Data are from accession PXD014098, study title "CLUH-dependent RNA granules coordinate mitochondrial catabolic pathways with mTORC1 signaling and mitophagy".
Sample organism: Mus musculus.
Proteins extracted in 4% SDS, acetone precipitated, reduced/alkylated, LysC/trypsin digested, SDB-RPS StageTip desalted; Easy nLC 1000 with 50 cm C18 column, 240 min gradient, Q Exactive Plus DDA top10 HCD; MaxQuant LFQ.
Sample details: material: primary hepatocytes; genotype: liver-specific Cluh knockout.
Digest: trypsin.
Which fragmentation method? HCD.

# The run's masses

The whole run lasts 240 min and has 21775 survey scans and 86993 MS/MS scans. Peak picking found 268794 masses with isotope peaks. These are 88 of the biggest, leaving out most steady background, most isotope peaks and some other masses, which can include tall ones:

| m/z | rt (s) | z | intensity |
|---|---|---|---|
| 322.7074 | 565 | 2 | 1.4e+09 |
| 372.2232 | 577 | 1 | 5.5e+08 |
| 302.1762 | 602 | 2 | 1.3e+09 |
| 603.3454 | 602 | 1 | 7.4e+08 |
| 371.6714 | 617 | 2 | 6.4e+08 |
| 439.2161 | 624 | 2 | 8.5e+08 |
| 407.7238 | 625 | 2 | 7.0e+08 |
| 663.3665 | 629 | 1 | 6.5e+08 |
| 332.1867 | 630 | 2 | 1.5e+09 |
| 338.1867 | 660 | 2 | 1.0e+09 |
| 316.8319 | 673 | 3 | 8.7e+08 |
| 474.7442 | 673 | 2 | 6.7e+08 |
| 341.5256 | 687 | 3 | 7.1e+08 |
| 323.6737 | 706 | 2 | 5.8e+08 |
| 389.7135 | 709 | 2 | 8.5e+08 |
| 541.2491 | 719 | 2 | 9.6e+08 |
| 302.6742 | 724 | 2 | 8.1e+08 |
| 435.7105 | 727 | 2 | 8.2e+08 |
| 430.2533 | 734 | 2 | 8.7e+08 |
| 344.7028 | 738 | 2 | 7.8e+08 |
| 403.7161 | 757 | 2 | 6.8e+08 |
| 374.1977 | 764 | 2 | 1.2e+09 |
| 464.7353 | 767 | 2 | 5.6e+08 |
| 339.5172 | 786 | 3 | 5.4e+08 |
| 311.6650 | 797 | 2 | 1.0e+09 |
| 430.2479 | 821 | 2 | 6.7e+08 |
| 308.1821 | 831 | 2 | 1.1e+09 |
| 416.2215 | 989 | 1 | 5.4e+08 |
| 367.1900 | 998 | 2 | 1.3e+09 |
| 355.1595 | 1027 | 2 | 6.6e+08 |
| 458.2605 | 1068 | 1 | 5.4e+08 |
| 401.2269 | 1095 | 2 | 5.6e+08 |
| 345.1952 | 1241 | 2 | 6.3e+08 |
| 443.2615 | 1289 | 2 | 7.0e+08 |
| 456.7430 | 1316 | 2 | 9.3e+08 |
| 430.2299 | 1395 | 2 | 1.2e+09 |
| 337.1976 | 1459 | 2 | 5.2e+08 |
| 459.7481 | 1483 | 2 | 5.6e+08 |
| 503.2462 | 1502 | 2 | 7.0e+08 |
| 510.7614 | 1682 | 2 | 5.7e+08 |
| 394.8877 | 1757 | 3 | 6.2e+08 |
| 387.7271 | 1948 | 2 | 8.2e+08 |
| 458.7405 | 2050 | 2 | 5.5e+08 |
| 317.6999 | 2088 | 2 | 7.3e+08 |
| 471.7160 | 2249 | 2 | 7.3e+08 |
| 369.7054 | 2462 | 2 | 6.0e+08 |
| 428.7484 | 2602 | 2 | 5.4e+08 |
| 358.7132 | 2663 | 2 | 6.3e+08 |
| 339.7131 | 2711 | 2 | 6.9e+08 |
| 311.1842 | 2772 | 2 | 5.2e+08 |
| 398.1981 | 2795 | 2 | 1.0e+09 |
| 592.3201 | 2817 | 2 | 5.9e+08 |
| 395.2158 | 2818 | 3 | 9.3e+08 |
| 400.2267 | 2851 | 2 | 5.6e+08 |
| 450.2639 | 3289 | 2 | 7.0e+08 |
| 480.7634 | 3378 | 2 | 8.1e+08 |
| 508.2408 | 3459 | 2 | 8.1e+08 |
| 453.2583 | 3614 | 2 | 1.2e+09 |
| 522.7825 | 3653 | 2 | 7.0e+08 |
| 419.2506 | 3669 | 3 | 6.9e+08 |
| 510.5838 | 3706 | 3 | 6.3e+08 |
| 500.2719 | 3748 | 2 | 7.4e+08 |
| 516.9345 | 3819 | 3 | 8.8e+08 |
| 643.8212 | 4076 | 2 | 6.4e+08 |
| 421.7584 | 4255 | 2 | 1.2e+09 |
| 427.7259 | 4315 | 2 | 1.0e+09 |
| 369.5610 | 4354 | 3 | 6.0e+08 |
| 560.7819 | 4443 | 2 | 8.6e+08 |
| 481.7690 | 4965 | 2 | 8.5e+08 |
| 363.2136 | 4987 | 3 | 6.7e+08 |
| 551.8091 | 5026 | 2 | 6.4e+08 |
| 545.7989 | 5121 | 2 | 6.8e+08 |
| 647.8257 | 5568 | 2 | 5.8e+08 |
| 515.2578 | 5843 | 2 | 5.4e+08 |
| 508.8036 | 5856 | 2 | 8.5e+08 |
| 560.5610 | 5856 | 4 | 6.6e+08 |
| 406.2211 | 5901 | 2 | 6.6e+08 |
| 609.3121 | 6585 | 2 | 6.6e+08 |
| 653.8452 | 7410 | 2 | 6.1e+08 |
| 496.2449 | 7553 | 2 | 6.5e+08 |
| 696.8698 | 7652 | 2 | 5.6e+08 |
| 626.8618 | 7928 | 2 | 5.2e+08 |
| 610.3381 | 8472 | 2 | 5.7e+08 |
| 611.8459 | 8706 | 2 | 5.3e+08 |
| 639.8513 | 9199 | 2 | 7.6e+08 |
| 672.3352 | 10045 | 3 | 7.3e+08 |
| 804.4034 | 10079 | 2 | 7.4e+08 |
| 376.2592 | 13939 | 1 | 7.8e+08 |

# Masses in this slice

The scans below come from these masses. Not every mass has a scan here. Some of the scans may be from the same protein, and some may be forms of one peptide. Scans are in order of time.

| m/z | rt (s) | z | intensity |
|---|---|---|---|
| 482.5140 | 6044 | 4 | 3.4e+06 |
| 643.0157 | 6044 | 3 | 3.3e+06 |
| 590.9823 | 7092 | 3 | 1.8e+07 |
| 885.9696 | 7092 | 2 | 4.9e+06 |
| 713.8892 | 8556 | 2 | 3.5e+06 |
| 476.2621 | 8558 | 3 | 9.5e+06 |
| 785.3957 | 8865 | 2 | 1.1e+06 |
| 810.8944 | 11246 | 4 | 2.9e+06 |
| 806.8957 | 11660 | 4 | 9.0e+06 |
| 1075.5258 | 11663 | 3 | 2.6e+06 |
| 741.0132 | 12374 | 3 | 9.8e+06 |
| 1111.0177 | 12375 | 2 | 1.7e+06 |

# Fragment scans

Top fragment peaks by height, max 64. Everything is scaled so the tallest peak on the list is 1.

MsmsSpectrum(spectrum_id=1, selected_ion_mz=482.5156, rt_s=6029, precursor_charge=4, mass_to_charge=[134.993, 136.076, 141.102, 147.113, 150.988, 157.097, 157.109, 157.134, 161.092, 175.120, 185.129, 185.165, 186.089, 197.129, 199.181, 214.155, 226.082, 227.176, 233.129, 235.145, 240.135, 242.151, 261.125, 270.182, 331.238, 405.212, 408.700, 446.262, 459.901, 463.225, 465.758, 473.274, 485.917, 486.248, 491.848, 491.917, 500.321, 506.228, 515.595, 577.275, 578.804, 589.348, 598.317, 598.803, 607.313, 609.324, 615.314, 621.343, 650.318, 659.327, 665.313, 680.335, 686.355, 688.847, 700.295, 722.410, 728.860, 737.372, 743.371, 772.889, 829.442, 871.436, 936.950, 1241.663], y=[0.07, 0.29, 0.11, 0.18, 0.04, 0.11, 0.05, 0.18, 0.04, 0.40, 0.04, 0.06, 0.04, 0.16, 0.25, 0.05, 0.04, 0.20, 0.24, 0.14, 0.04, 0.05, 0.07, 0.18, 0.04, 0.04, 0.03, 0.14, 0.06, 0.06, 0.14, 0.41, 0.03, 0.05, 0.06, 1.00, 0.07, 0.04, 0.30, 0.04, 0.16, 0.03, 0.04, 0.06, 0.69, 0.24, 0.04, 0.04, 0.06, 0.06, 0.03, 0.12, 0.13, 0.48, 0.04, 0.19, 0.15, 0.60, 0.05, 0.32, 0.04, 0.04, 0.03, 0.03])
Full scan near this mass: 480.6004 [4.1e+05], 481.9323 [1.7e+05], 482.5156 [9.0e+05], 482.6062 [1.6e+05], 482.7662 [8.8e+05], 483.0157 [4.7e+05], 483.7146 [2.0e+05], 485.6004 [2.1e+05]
Peak annotations: 175.120 [y1 +R], 465.758 [y6²⁺], 578.804 [y8²⁺ +PE], 607.313 [y9²⁺ +G], 405.212 [y9³⁺], 688.847 [y10²⁺ +Y], 737.372 [y11²⁺ +P], 491.917 [y11³⁺], 772.889 [y12²⁺ +A], 515.595 [y12³⁺], 829.442 [y13²⁺ +L], 157.097 [b2 +GV], 270.182 [b3 +I], 157.109 [y1-H2O], 598.803 [y9-NH3²⁺], 680.335 [y10-NH3²⁺], 728.860 [y11-NH3²⁺], 157.134 [int LA-CO], 185.129 [int LA], 199.181 [int IL-CO], 227.176 [int IL], 233.129 [int PY-CO], 261.125 [int PY], 136.076 [immonium Y]
Hits: {"GVILAPYGPEWREQRR": 0.99}

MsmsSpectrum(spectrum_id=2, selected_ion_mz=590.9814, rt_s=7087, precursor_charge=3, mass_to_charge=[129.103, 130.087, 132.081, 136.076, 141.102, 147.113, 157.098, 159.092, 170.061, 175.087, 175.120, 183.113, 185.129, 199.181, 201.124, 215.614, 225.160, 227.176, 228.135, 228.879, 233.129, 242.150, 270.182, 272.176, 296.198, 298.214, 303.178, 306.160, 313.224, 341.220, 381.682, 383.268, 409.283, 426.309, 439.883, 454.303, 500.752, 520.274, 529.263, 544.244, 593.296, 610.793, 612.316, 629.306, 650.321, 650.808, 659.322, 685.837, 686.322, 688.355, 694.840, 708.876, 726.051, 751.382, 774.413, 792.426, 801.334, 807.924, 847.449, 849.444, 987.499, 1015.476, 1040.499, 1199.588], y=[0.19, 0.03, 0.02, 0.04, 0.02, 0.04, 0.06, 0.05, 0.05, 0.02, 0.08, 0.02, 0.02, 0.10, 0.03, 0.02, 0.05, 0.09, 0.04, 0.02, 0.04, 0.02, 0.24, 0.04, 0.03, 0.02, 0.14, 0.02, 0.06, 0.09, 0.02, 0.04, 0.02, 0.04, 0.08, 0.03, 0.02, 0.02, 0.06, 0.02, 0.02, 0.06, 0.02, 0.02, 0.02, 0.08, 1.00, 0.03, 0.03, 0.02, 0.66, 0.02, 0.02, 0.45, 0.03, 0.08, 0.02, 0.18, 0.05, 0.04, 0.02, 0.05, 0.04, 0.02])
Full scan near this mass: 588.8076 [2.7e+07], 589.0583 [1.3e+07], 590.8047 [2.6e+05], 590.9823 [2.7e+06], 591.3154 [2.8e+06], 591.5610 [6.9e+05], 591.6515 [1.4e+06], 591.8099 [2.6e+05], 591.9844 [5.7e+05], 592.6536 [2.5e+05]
Compared with scan 1, the neutral mass is about 156.11 Da lighter. Shared peaks include scan 1's b2, b3 and y1. Moved by the same mass, divided by the ion's charge: that scan's y8²⁺ to 500.752 (y7²⁺ here), y9²⁺ to 529.263 (y8²⁺ here), y10²⁺ to 610.793 (y9²⁺ here), y11²⁺ to 659.322 (y10²⁺ here), y12²⁺ to 694.840 (y11²⁺ here).
Peak annotations: 175.120 [y1 +R], 303.178 [y2 +Q], 500.752 [y7²⁺], 529.263 [y8²⁺ +G], 610.793 [y9²⁺ +Y], 659.322 [y10²⁺ +P], 694.840 [y11²⁺ +A], 751.382 [y12²⁺ +L], 807.924 [y13²⁺ +I], 157.098 [b2 +GV], 270.182 [b3 +I], 383.268 [b4 +L], 454.303 [b5 +A], 1040.499 [y8-NH3], 650.321 [y10-H2O²⁺], 650.808 [y10-NH3²⁺], 685.837 [y11-H2O²⁺], 686.322 [y11-NH3²⁺], 129.103 [a2], 426.309 [a5], 185.129 [int LA], 199.181 [int IL-CO], 227.176 [int IL], 298.214 [int ILA], 544.244 [int PYGPE], 136.076 [immonium Y], 159.092 [immonium W]
Hits: {"GVILAPYGPEWREQR": 0.99}

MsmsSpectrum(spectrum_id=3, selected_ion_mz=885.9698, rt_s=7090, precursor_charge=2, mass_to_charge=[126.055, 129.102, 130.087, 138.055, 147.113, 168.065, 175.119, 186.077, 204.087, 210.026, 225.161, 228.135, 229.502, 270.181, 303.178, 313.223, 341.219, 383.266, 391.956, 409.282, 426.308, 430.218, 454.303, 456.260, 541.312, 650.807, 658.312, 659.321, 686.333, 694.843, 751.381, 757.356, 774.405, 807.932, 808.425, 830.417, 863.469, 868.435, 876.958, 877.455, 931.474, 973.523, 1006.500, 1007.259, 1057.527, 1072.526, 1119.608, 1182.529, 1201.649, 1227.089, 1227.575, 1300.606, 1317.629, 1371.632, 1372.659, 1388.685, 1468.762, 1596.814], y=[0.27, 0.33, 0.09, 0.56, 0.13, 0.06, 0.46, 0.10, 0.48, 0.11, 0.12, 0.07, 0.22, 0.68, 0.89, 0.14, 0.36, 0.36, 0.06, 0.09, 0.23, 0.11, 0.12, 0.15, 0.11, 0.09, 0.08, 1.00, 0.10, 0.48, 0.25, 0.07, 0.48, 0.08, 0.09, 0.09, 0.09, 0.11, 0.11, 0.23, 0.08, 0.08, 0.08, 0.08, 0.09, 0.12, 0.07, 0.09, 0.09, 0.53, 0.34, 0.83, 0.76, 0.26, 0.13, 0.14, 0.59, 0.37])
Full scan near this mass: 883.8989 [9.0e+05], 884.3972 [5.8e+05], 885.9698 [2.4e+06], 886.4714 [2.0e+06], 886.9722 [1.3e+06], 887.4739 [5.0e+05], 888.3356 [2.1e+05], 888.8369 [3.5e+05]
The same neutral mass as scan 2, in a different charge state and at about the same time. The peaks in common include scan 2's b4, b5, y1, y2, y10²⁺, y11²⁺, y12²⁺ and y13²⁺.
Peak annotations: 175.119 [y1 +R], 303.178 [y2 +Q], 774.405 [y5 +WRE], 1057.527 [y8 +GPE], 1317.629 [y10 +PY], 659.321 [y10²⁺], 1388.685 [y11 +A], 694.843 [y11²⁺], 751.381 [y12²⁺ +L], 807.932 [y13²⁺ +I], 270.181 [b3 +GVI], 383.266 [b4 +L], 454.303 [b5 +A], 1468.762 [b13], 1596.814 [b14 +Q], 1300.606 [y10-NH3], 650.807 [y10-NH3²⁺], 1371.632 [y11-NH3], 686.333 [y11-NH3²⁺], 129.102 [a2], 426.308 [a5], 876.958 [prec-H2O²⁺], 877.455 [prec-NH3²⁺]
Hits: {"GVILAPYGPEWREQR": 0.99}

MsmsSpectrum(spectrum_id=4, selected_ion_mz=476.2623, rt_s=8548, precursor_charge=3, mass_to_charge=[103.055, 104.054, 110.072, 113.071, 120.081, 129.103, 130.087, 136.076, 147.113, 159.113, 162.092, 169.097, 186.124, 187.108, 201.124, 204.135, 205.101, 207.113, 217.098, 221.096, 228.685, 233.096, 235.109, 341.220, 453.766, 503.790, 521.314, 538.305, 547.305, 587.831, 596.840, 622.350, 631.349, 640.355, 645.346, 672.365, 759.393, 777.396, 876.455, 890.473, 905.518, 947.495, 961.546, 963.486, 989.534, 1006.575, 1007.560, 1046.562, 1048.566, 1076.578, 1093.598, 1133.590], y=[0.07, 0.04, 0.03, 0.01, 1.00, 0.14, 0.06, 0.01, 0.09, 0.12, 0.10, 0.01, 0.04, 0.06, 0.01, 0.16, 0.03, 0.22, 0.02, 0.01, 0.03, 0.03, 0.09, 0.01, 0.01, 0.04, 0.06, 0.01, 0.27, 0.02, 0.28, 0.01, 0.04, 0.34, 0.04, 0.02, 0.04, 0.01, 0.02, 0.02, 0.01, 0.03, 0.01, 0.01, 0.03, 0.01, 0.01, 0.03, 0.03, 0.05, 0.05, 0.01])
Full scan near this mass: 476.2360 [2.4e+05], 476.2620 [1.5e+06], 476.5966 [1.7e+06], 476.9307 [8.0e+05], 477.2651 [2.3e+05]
Peak annotations: 147.113 [y1 +K], 204.135 [y2 +G], 159.113 [y3²⁺ +L], 521.314 [y5 +FG], 905.518 [y8 +LRD], 1006.575 [y9 +T], 503.790 [y9²⁺], 1093.598 [y10 +S], 547.305 [y10²⁺], 596.840 [y11²⁺ +V], 640.355 [y12²⁺ +S], 235.109 [b2 +FS], 129.103 [y1-H2O], 130.087 [y1-NH3], 186.124 [y2-H2O], 187.108 [y2-NH3], 1076.578 [y10-NH3], 538.305 [y10-H2O²⁺], 587.831 [y11-H2O²⁺], 631.349 [y12-H2O²⁺], 217.098 [b2-H2O], 207.113 [a2], 120.081 [immonium F]
Hits: {"FSVSTLRDFGLGK": 0.99}

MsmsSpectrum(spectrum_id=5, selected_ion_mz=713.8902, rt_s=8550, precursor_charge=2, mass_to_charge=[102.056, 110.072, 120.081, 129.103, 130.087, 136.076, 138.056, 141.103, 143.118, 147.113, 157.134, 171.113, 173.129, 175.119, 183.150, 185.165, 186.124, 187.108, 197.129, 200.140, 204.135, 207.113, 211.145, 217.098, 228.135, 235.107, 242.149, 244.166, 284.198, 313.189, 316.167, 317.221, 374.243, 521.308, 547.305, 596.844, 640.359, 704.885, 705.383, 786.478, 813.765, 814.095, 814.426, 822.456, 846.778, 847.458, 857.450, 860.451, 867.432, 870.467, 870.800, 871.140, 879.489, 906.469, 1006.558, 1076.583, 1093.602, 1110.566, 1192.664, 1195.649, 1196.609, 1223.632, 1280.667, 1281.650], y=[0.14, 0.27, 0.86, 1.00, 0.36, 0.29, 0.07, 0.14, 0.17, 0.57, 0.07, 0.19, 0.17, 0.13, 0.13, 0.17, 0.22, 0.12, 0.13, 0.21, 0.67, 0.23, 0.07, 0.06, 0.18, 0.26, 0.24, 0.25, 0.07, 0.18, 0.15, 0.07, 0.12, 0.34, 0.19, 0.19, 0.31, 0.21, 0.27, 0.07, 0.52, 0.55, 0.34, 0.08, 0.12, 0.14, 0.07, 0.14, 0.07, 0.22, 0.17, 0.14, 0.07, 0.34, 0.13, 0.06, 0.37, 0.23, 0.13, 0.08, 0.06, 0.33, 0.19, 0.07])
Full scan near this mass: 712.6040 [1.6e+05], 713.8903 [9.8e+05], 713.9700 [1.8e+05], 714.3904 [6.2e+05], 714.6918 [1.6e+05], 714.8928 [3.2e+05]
Same neutral mass as scan 4, at another charge and at about the same time. The peaks in common include scan 4's y1, y2, y5, y9, y10, y10²⁺, y11²⁺ and y12²⁺.
Peak annotations: 147.113 [y1 +K], 204.135 [y2 +G], 317.221 [y3 +L], 374.243 [y4 +G], 521.308 [y5 +F], 1006.558 [y9], 1093.602 [y10 +S], 547.305 [y10²⁺], 1192.664 [y11 +V], 596.844 [y11²⁺], 640.359 [y12²⁺ +S], 235.107 [b2 +FS], 906.469 [b8], 1110.566 [b10 +FG], 1223.632 [b11 +L], 1280.667 [b12 +G], 129.103 [y1-H2O], 130.087 [y1-NH3], 186.124 [y2-H2O], 187.108 [y2-NH3], 1076.583 [y10-NH3], 217.098 [b2-H2O], 316.167 [b3-H2O], 207.113 [a2], 1195.649 [a11], 704.885 [prec-H2O²⁺], 705.383 [prec-NH3²⁺], 143.118 [int GL-CO], 171.113 [int GL], 228.135 [int GLG], 120.081 [immonium F]
Hits: {"FSVSTLRDFGLGK": 0.99}

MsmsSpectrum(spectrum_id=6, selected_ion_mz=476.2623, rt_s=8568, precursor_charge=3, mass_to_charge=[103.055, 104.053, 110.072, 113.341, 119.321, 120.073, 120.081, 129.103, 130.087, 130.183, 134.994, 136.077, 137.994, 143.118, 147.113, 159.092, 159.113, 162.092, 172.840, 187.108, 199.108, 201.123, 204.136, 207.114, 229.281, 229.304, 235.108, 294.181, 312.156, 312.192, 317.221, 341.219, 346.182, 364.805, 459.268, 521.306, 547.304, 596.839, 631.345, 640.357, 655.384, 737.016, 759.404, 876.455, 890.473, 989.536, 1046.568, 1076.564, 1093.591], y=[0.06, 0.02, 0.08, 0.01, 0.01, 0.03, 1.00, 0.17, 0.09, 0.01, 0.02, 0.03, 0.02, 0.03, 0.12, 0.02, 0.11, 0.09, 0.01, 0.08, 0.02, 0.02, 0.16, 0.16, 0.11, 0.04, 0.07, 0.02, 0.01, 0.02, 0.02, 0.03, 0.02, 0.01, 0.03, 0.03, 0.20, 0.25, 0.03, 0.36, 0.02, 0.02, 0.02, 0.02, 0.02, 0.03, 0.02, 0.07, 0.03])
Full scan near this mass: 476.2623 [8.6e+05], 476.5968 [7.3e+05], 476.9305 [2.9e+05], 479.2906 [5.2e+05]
Same precursor as scan 4 and at about the same time. Recurring here: that scan's y1, y2, y3²⁺, y5, y10, y10²⁺, y11²⁺ and y12²⁺.
Peak annotations: 147.113 [y1 +K], 204.136 [y2 +G], 317.221 [y3 +L], 159.113 [y3²⁺], 521.306 [y5 +FG], 1093.591 [y10], 547.304 [y10²⁺], 596.839 [y11²⁺ +V], 640.357 [y12²⁺ +S], 235.108 [b2 +FS], 129.103 [y1-H2O], 130.087 [y1-NH3], 187.108 [y2-NH3], 989.536 [y9-NH3], 1076.564 [y10-NH3], 631.345 [y12-H2O²⁺], 207.114 [a2], 120.081 [immonium F]
Hits: {"FSVSTLRDFGLGK": 0.99}

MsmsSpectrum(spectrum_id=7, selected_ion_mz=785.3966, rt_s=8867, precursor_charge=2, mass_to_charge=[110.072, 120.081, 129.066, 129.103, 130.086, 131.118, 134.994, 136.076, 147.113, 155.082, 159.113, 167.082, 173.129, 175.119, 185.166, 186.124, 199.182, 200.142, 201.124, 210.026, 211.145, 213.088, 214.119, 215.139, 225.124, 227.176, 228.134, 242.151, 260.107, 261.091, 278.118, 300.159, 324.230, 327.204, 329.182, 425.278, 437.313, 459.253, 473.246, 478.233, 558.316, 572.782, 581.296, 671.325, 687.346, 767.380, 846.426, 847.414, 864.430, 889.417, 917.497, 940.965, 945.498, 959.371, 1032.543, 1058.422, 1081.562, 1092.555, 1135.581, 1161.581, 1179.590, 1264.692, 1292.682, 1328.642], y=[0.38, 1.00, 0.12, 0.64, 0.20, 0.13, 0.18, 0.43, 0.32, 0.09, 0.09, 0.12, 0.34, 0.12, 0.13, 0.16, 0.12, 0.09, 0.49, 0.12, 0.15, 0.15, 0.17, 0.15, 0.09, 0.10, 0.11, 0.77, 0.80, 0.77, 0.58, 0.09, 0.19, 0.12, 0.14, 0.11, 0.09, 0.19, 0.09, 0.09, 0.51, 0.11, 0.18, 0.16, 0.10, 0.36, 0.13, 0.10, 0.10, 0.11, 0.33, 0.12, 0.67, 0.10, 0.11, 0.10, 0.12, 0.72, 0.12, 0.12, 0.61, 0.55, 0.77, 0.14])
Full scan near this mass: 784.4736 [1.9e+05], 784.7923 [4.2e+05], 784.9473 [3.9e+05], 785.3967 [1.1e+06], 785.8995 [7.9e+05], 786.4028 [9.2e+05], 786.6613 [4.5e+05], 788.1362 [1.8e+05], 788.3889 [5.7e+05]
Peak annotations: 278.118 [y2 +QM], 478.233 [y4 +SL], 1328.642 [y11], 242.151 [b2 +LQ], 846.426 [b7], 945.498 [b8 +V], 473.246 [b8²⁺], 1092.555 [b9 +F], 1179.590 [b10 +S], 1292.682 [b11 +L], 260.107 [y2-H2O], 261.091 [y2-NH3], 225.124 [b2-NH3], 1161.581 [b10-H2O], 581.296 [b10-H2O²⁺], 917.497 [a8], 173.129 [int SL-CO], 186.124 [int NV-CO], 201.124 [int SL], 214.119 [int NV], 329.182 [int SLQ], 120.081 [immonium F], 136.076 [immonium Y]
Hits: {"LQNRYGNVFSLQM": 0.99}

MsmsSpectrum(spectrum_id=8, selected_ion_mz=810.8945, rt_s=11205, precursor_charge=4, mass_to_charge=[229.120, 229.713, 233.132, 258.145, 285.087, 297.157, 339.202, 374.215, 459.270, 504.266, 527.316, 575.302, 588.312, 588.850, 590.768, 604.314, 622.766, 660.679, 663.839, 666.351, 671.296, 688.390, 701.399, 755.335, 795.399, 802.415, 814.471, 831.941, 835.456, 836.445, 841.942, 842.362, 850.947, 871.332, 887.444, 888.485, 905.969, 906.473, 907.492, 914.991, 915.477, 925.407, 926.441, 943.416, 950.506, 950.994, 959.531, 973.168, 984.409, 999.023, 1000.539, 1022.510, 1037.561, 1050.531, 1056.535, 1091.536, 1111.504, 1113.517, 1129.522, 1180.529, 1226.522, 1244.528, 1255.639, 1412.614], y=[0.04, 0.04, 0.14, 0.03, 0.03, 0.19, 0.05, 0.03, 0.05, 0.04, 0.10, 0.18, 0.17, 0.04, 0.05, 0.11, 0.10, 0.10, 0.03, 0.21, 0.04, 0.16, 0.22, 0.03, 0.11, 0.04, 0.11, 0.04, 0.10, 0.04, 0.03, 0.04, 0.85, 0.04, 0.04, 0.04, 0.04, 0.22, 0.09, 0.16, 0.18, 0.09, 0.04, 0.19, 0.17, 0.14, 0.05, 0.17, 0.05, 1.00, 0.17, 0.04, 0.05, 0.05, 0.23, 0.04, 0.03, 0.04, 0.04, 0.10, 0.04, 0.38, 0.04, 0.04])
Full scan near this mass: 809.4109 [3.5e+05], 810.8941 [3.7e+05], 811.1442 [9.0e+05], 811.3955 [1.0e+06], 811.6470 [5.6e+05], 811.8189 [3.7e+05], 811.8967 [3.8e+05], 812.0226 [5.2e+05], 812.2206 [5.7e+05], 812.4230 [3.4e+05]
Peak annotations: 504.266 [y4], 575.302 [y5 +A], 688.390 [y6 +L], 835.456 [y7 +F], 802.415 [y14²⁺], 850.947 [y15²⁺ +P], 914.991 [y16²⁺ +Q], 950.506 [y17²⁺ +A], 999.023 [y18²⁺ +P], 666.351 [y18³⁺], 1056.535 [y19²⁺ +D], 374.215 [b3 +M(ox)LI], 755.335 [b6 +EHD], 842.362 [b7 +S], 943.416 [b8 +T], 1244.528 [b10 +WD], 622.766 [b10²⁺], 671.296 [b11²⁺ +P], 1412.614 [b12 +A], 258.145 [y2-H2O], 888.485 [y8-H2O], 841.942 [y15-H2O²⁺], 905.969 [y16-H2O²⁺], 906.473 [y16-NH3²⁺], 925.407 [b8-H2O], 1111.504 [b9-H2O], 1180.529 [b10-CH4SO], 1226.522 [b10-H2O], 233.132 [a2], 229.120 [int DL], 297.157 [int PAQ]
Hits: {"M(ox)LIEHDSTWDPAQPPRDLTDAFLAEVEK": 0.99}

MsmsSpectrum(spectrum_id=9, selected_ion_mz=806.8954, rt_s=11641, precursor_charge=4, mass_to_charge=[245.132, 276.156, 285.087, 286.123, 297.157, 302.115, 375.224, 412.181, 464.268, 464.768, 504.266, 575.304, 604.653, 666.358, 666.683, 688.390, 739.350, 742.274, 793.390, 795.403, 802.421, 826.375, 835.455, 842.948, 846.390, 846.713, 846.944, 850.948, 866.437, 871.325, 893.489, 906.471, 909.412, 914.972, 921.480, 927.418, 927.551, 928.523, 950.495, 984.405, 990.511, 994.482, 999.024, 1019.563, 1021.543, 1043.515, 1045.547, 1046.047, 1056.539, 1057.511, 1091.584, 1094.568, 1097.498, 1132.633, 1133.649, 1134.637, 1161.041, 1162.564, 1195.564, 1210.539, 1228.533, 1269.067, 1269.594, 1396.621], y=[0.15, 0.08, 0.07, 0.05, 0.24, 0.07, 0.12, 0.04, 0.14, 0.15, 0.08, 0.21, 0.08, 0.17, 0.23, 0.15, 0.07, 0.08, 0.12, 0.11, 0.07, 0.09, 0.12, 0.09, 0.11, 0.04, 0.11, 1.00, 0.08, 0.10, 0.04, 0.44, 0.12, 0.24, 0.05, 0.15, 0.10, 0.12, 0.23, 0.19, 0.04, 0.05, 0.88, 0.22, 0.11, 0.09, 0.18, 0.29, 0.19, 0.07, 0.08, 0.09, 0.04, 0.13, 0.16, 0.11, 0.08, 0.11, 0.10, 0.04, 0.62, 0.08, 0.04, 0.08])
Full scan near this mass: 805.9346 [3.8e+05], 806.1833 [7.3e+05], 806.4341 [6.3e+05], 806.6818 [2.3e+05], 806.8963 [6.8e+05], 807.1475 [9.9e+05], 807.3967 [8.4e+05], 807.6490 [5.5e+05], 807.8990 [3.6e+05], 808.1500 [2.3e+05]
Relative to scan 8, the neutral mass is about 16.00 Da lighter. The peaks in common include that scan's y7, y14²⁺, y15²⁺, y16²⁺, y17²⁺, y18²⁺, y18³⁺ and y19²⁺. Moved by the same mass: that scan's b6 to 739.350, b7 to 826.375, b8 to 927.418, b10 to 1228.533, b12 to 1396.621.
Peak annotations: 276.156 [y2 +EK], 375.224 [y3 +V], 504.266 [y4 +E], 575.304 [y5 +A], 688.390 [y6 +L], 835.455 [y7 +F], 802.421 [y14²⁺], 850.948 [y15²⁺ +P], 914.972 [y16²⁺ +Q], 950.495 [y17²⁺ +A], 999.024 [y18²⁺ +P], 666.358 [y18³⁺], 1056.539 [y19²⁺ +D], 245.132 [b2 +ML], 739.350 [b6], 826.375 [b7 +S], 927.418 [b8 +T], 1228.533 [b10 +WD], 1396.621 [b12 +PA], 1195.564 [b21²⁺], 846.390 [b22³⁺ +F], 906.471 [y16-NH3²⁺], 990.511 [y18-NH3²⁺], 909.412 [b8-H2O], 1210.539 [b10-H2O], 297.157 [int PAQ], 302.115 [int WD], 412.181 [int DPAQ]
Hits: {"MLIEHDSTWDPAQPPRDLTDAFLAEVEK": 0.99}

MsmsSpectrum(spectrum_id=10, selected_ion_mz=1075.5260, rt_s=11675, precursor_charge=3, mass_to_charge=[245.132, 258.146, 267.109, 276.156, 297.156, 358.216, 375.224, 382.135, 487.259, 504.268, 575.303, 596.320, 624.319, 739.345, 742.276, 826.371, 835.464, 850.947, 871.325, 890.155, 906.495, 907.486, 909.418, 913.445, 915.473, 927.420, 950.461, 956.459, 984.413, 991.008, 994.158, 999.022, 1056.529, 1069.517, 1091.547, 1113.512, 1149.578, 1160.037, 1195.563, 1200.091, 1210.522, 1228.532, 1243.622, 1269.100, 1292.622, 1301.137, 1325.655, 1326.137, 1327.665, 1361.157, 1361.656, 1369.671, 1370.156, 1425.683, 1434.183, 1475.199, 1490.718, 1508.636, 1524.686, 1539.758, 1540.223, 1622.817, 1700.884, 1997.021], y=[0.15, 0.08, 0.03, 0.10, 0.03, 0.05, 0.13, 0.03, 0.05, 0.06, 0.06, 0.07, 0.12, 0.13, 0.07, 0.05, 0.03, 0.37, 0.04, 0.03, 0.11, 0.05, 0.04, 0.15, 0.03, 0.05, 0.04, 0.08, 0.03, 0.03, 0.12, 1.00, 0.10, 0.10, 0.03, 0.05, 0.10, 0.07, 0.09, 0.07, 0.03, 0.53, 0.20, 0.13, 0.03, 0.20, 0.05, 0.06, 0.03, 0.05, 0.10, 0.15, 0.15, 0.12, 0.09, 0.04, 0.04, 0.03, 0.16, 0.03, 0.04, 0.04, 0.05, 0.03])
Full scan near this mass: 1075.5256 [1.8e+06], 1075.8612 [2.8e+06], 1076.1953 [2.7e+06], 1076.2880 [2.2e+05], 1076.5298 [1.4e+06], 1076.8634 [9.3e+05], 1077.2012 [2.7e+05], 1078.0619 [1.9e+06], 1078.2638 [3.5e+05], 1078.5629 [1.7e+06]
The same neutral mass as scan 9, in a different charge state. The peaks in common include that scan's y2, y3, y4, y5, y7, y15²⁺, y18²⁺ and y19²⁺.
Peak annotations: 276.156 [y2 +EK], 375.224 [y3 +V], 504.268 [y4 +E], 575.303 [y5 +A], 835.464 [y7 +FL], 906.495 [y8 +A], 1700.884 [y15], 850.947 [y15²⁺], 1997.021 [y18 +PAQ], 999.022 [y18²⁺], 1056.529 [y19²⁺ +D], 1149.578 [y20²⁺ +W], 1200.091 [y21²⁺ +T], 1243.622 [y22²⁺ +S], 1301.137 [y23²⁺ +D], 1369.671 [y24²⁺ +H], 1434.183 [y25²⁺ +E], 956.459 [y25³⁺], 1490.718 [y26²⁺ +I], 994.158 [y26³⁺], 245.132 [b2 +ML], 358.216 [b3 +I], 487.259 [b4 +E], 624.319 [b5 +H], 739.345 [b6 +D], 826.371 [b7 +S], 927.420 [b8 +T], 1113.512 [b9 +W], 1228.532 [b10 +D], 1524.686 [b13 +PAQ], 1160.037 [b20²⁺], 1195.563 [b21²⁺ +A], 1269.100 [b22²⁺ +F], 1325.655 [b23²⁺ +L], 1361.157 [b24²⁺ +A], 1425.683 [b25²⁺ +E], 1475.199 [b26²⁺ +V], 258.146 [y2-H2O], 1292.622 [y23-NH3²⁺], 909.418 [b8-H2O], 1210.522 [b10-H2O], 596.320 [a5], 1069.517 [prec-H2O³⁺], 267.109 [int EH], 297.156 [int PAQ], 382.135 [int EHD], 1361.656 [b24²⁺ M+1]
Hits: {"MLIEHDSTWDPAQPPRDLTDAFLAEVEK": 0.99}

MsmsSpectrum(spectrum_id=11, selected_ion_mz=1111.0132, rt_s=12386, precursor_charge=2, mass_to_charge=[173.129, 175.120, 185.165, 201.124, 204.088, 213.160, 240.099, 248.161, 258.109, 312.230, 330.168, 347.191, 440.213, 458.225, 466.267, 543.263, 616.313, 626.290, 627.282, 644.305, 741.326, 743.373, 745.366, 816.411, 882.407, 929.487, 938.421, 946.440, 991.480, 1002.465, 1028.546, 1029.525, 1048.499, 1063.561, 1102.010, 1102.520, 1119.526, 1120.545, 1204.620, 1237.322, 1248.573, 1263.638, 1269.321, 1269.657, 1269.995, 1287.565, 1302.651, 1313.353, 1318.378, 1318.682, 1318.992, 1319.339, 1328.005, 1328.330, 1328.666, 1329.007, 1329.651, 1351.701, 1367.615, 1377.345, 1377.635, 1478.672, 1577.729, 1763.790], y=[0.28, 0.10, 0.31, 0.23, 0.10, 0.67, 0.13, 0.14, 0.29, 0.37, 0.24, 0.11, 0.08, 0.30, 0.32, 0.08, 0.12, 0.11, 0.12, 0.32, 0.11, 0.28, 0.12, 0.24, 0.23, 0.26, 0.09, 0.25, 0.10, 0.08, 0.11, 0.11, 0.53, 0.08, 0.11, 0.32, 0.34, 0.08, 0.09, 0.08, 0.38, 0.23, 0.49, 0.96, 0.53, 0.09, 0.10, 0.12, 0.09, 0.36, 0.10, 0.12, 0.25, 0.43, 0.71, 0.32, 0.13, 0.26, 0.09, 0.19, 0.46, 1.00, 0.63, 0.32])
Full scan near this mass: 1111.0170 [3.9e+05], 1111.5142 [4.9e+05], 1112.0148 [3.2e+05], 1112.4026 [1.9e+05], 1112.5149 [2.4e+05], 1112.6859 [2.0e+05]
Peak annotations: 248.161 [y2 +TK], 466.267 [y4 +AF], 741.326 [y6 +C(cam)D], 991.480 [y8 +HL], 1048.499 [y9 +G], 1119.526 [y10 +A], 1248.573 [y11 +E], 1377.635 [y12 +E], 1478.672 [y13 +T], 1577.729 [y14 +V], 1763.790 [y15 +W], 882.407 [y15²⁺], 946.440 [y16²⁺ +Q], 201.124 [b2 +SL], 330.168 [b3 +E], 458.225 [b4 +Q], 644.305 [b5 +W], 743.373 [b6 +V], 1102.520 [b9 +TEE], 1367.615 [b12 +AGH], 440.213 [b4-H2O], 626.290 [b5-H2O], 627.282 [b5-NH3], 173.129 [a2], 616.313 [a5], 1102.010 [prec-H2O²⁺], 240.099 [int EQ-H2O], 258.109 [int EQ]
Hits: {"SLEQWVTEEAGHLC(cam)DAFTK": 0.99}

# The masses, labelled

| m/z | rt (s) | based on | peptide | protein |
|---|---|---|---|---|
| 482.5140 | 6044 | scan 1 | GVILAPYGPEWREQRR | Cyp2d26 |
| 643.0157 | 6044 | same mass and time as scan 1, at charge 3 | GVILAPYGPEWREQRR | Cyp2d26 |
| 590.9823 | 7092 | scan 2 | GVILAPYGPEWREQR | Cyp2d26 |
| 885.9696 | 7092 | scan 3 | GVILAPYGPEWREQR | Cyp2d26 |
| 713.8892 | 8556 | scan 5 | FSVSTLRDFGLGK | Cyp2d26 |
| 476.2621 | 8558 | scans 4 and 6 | FSVSTLRDFGLGK | Cyp2d26 |
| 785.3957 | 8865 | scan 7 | LQNRYGNVFSLQM | Cyp2d26 |
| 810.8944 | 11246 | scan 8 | M(ox)LIEHDSTWDPAQPPRDLTDAFLAEVEK | a variant or close relative of Cyp2d26 |
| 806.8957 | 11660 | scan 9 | MLIEHDSTWDPAQPPRDLTDAFLAEVEK | a variant or close relative of Cyp2d26 |
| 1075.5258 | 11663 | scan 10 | MLIEHDSTWDPAQPPRDLTDAFLAEVEK | a variant or close relative of Cyp2d26 |
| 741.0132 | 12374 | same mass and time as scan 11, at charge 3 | SLEQWVTEEAGHLC(cam)DAFTK | Cyp2d26 |
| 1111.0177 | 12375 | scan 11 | SLEQWVTEEAGHLC(cam)DAFTK | Cyp2d26 |

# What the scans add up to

- Scans 1, 2, 3, 4, 5, 6, 7, 8, 9, 10 and 11: 6 peptides of Cytochrome P450 2D26 (Cyp2d26, Q8CIM7) or of its close relatives.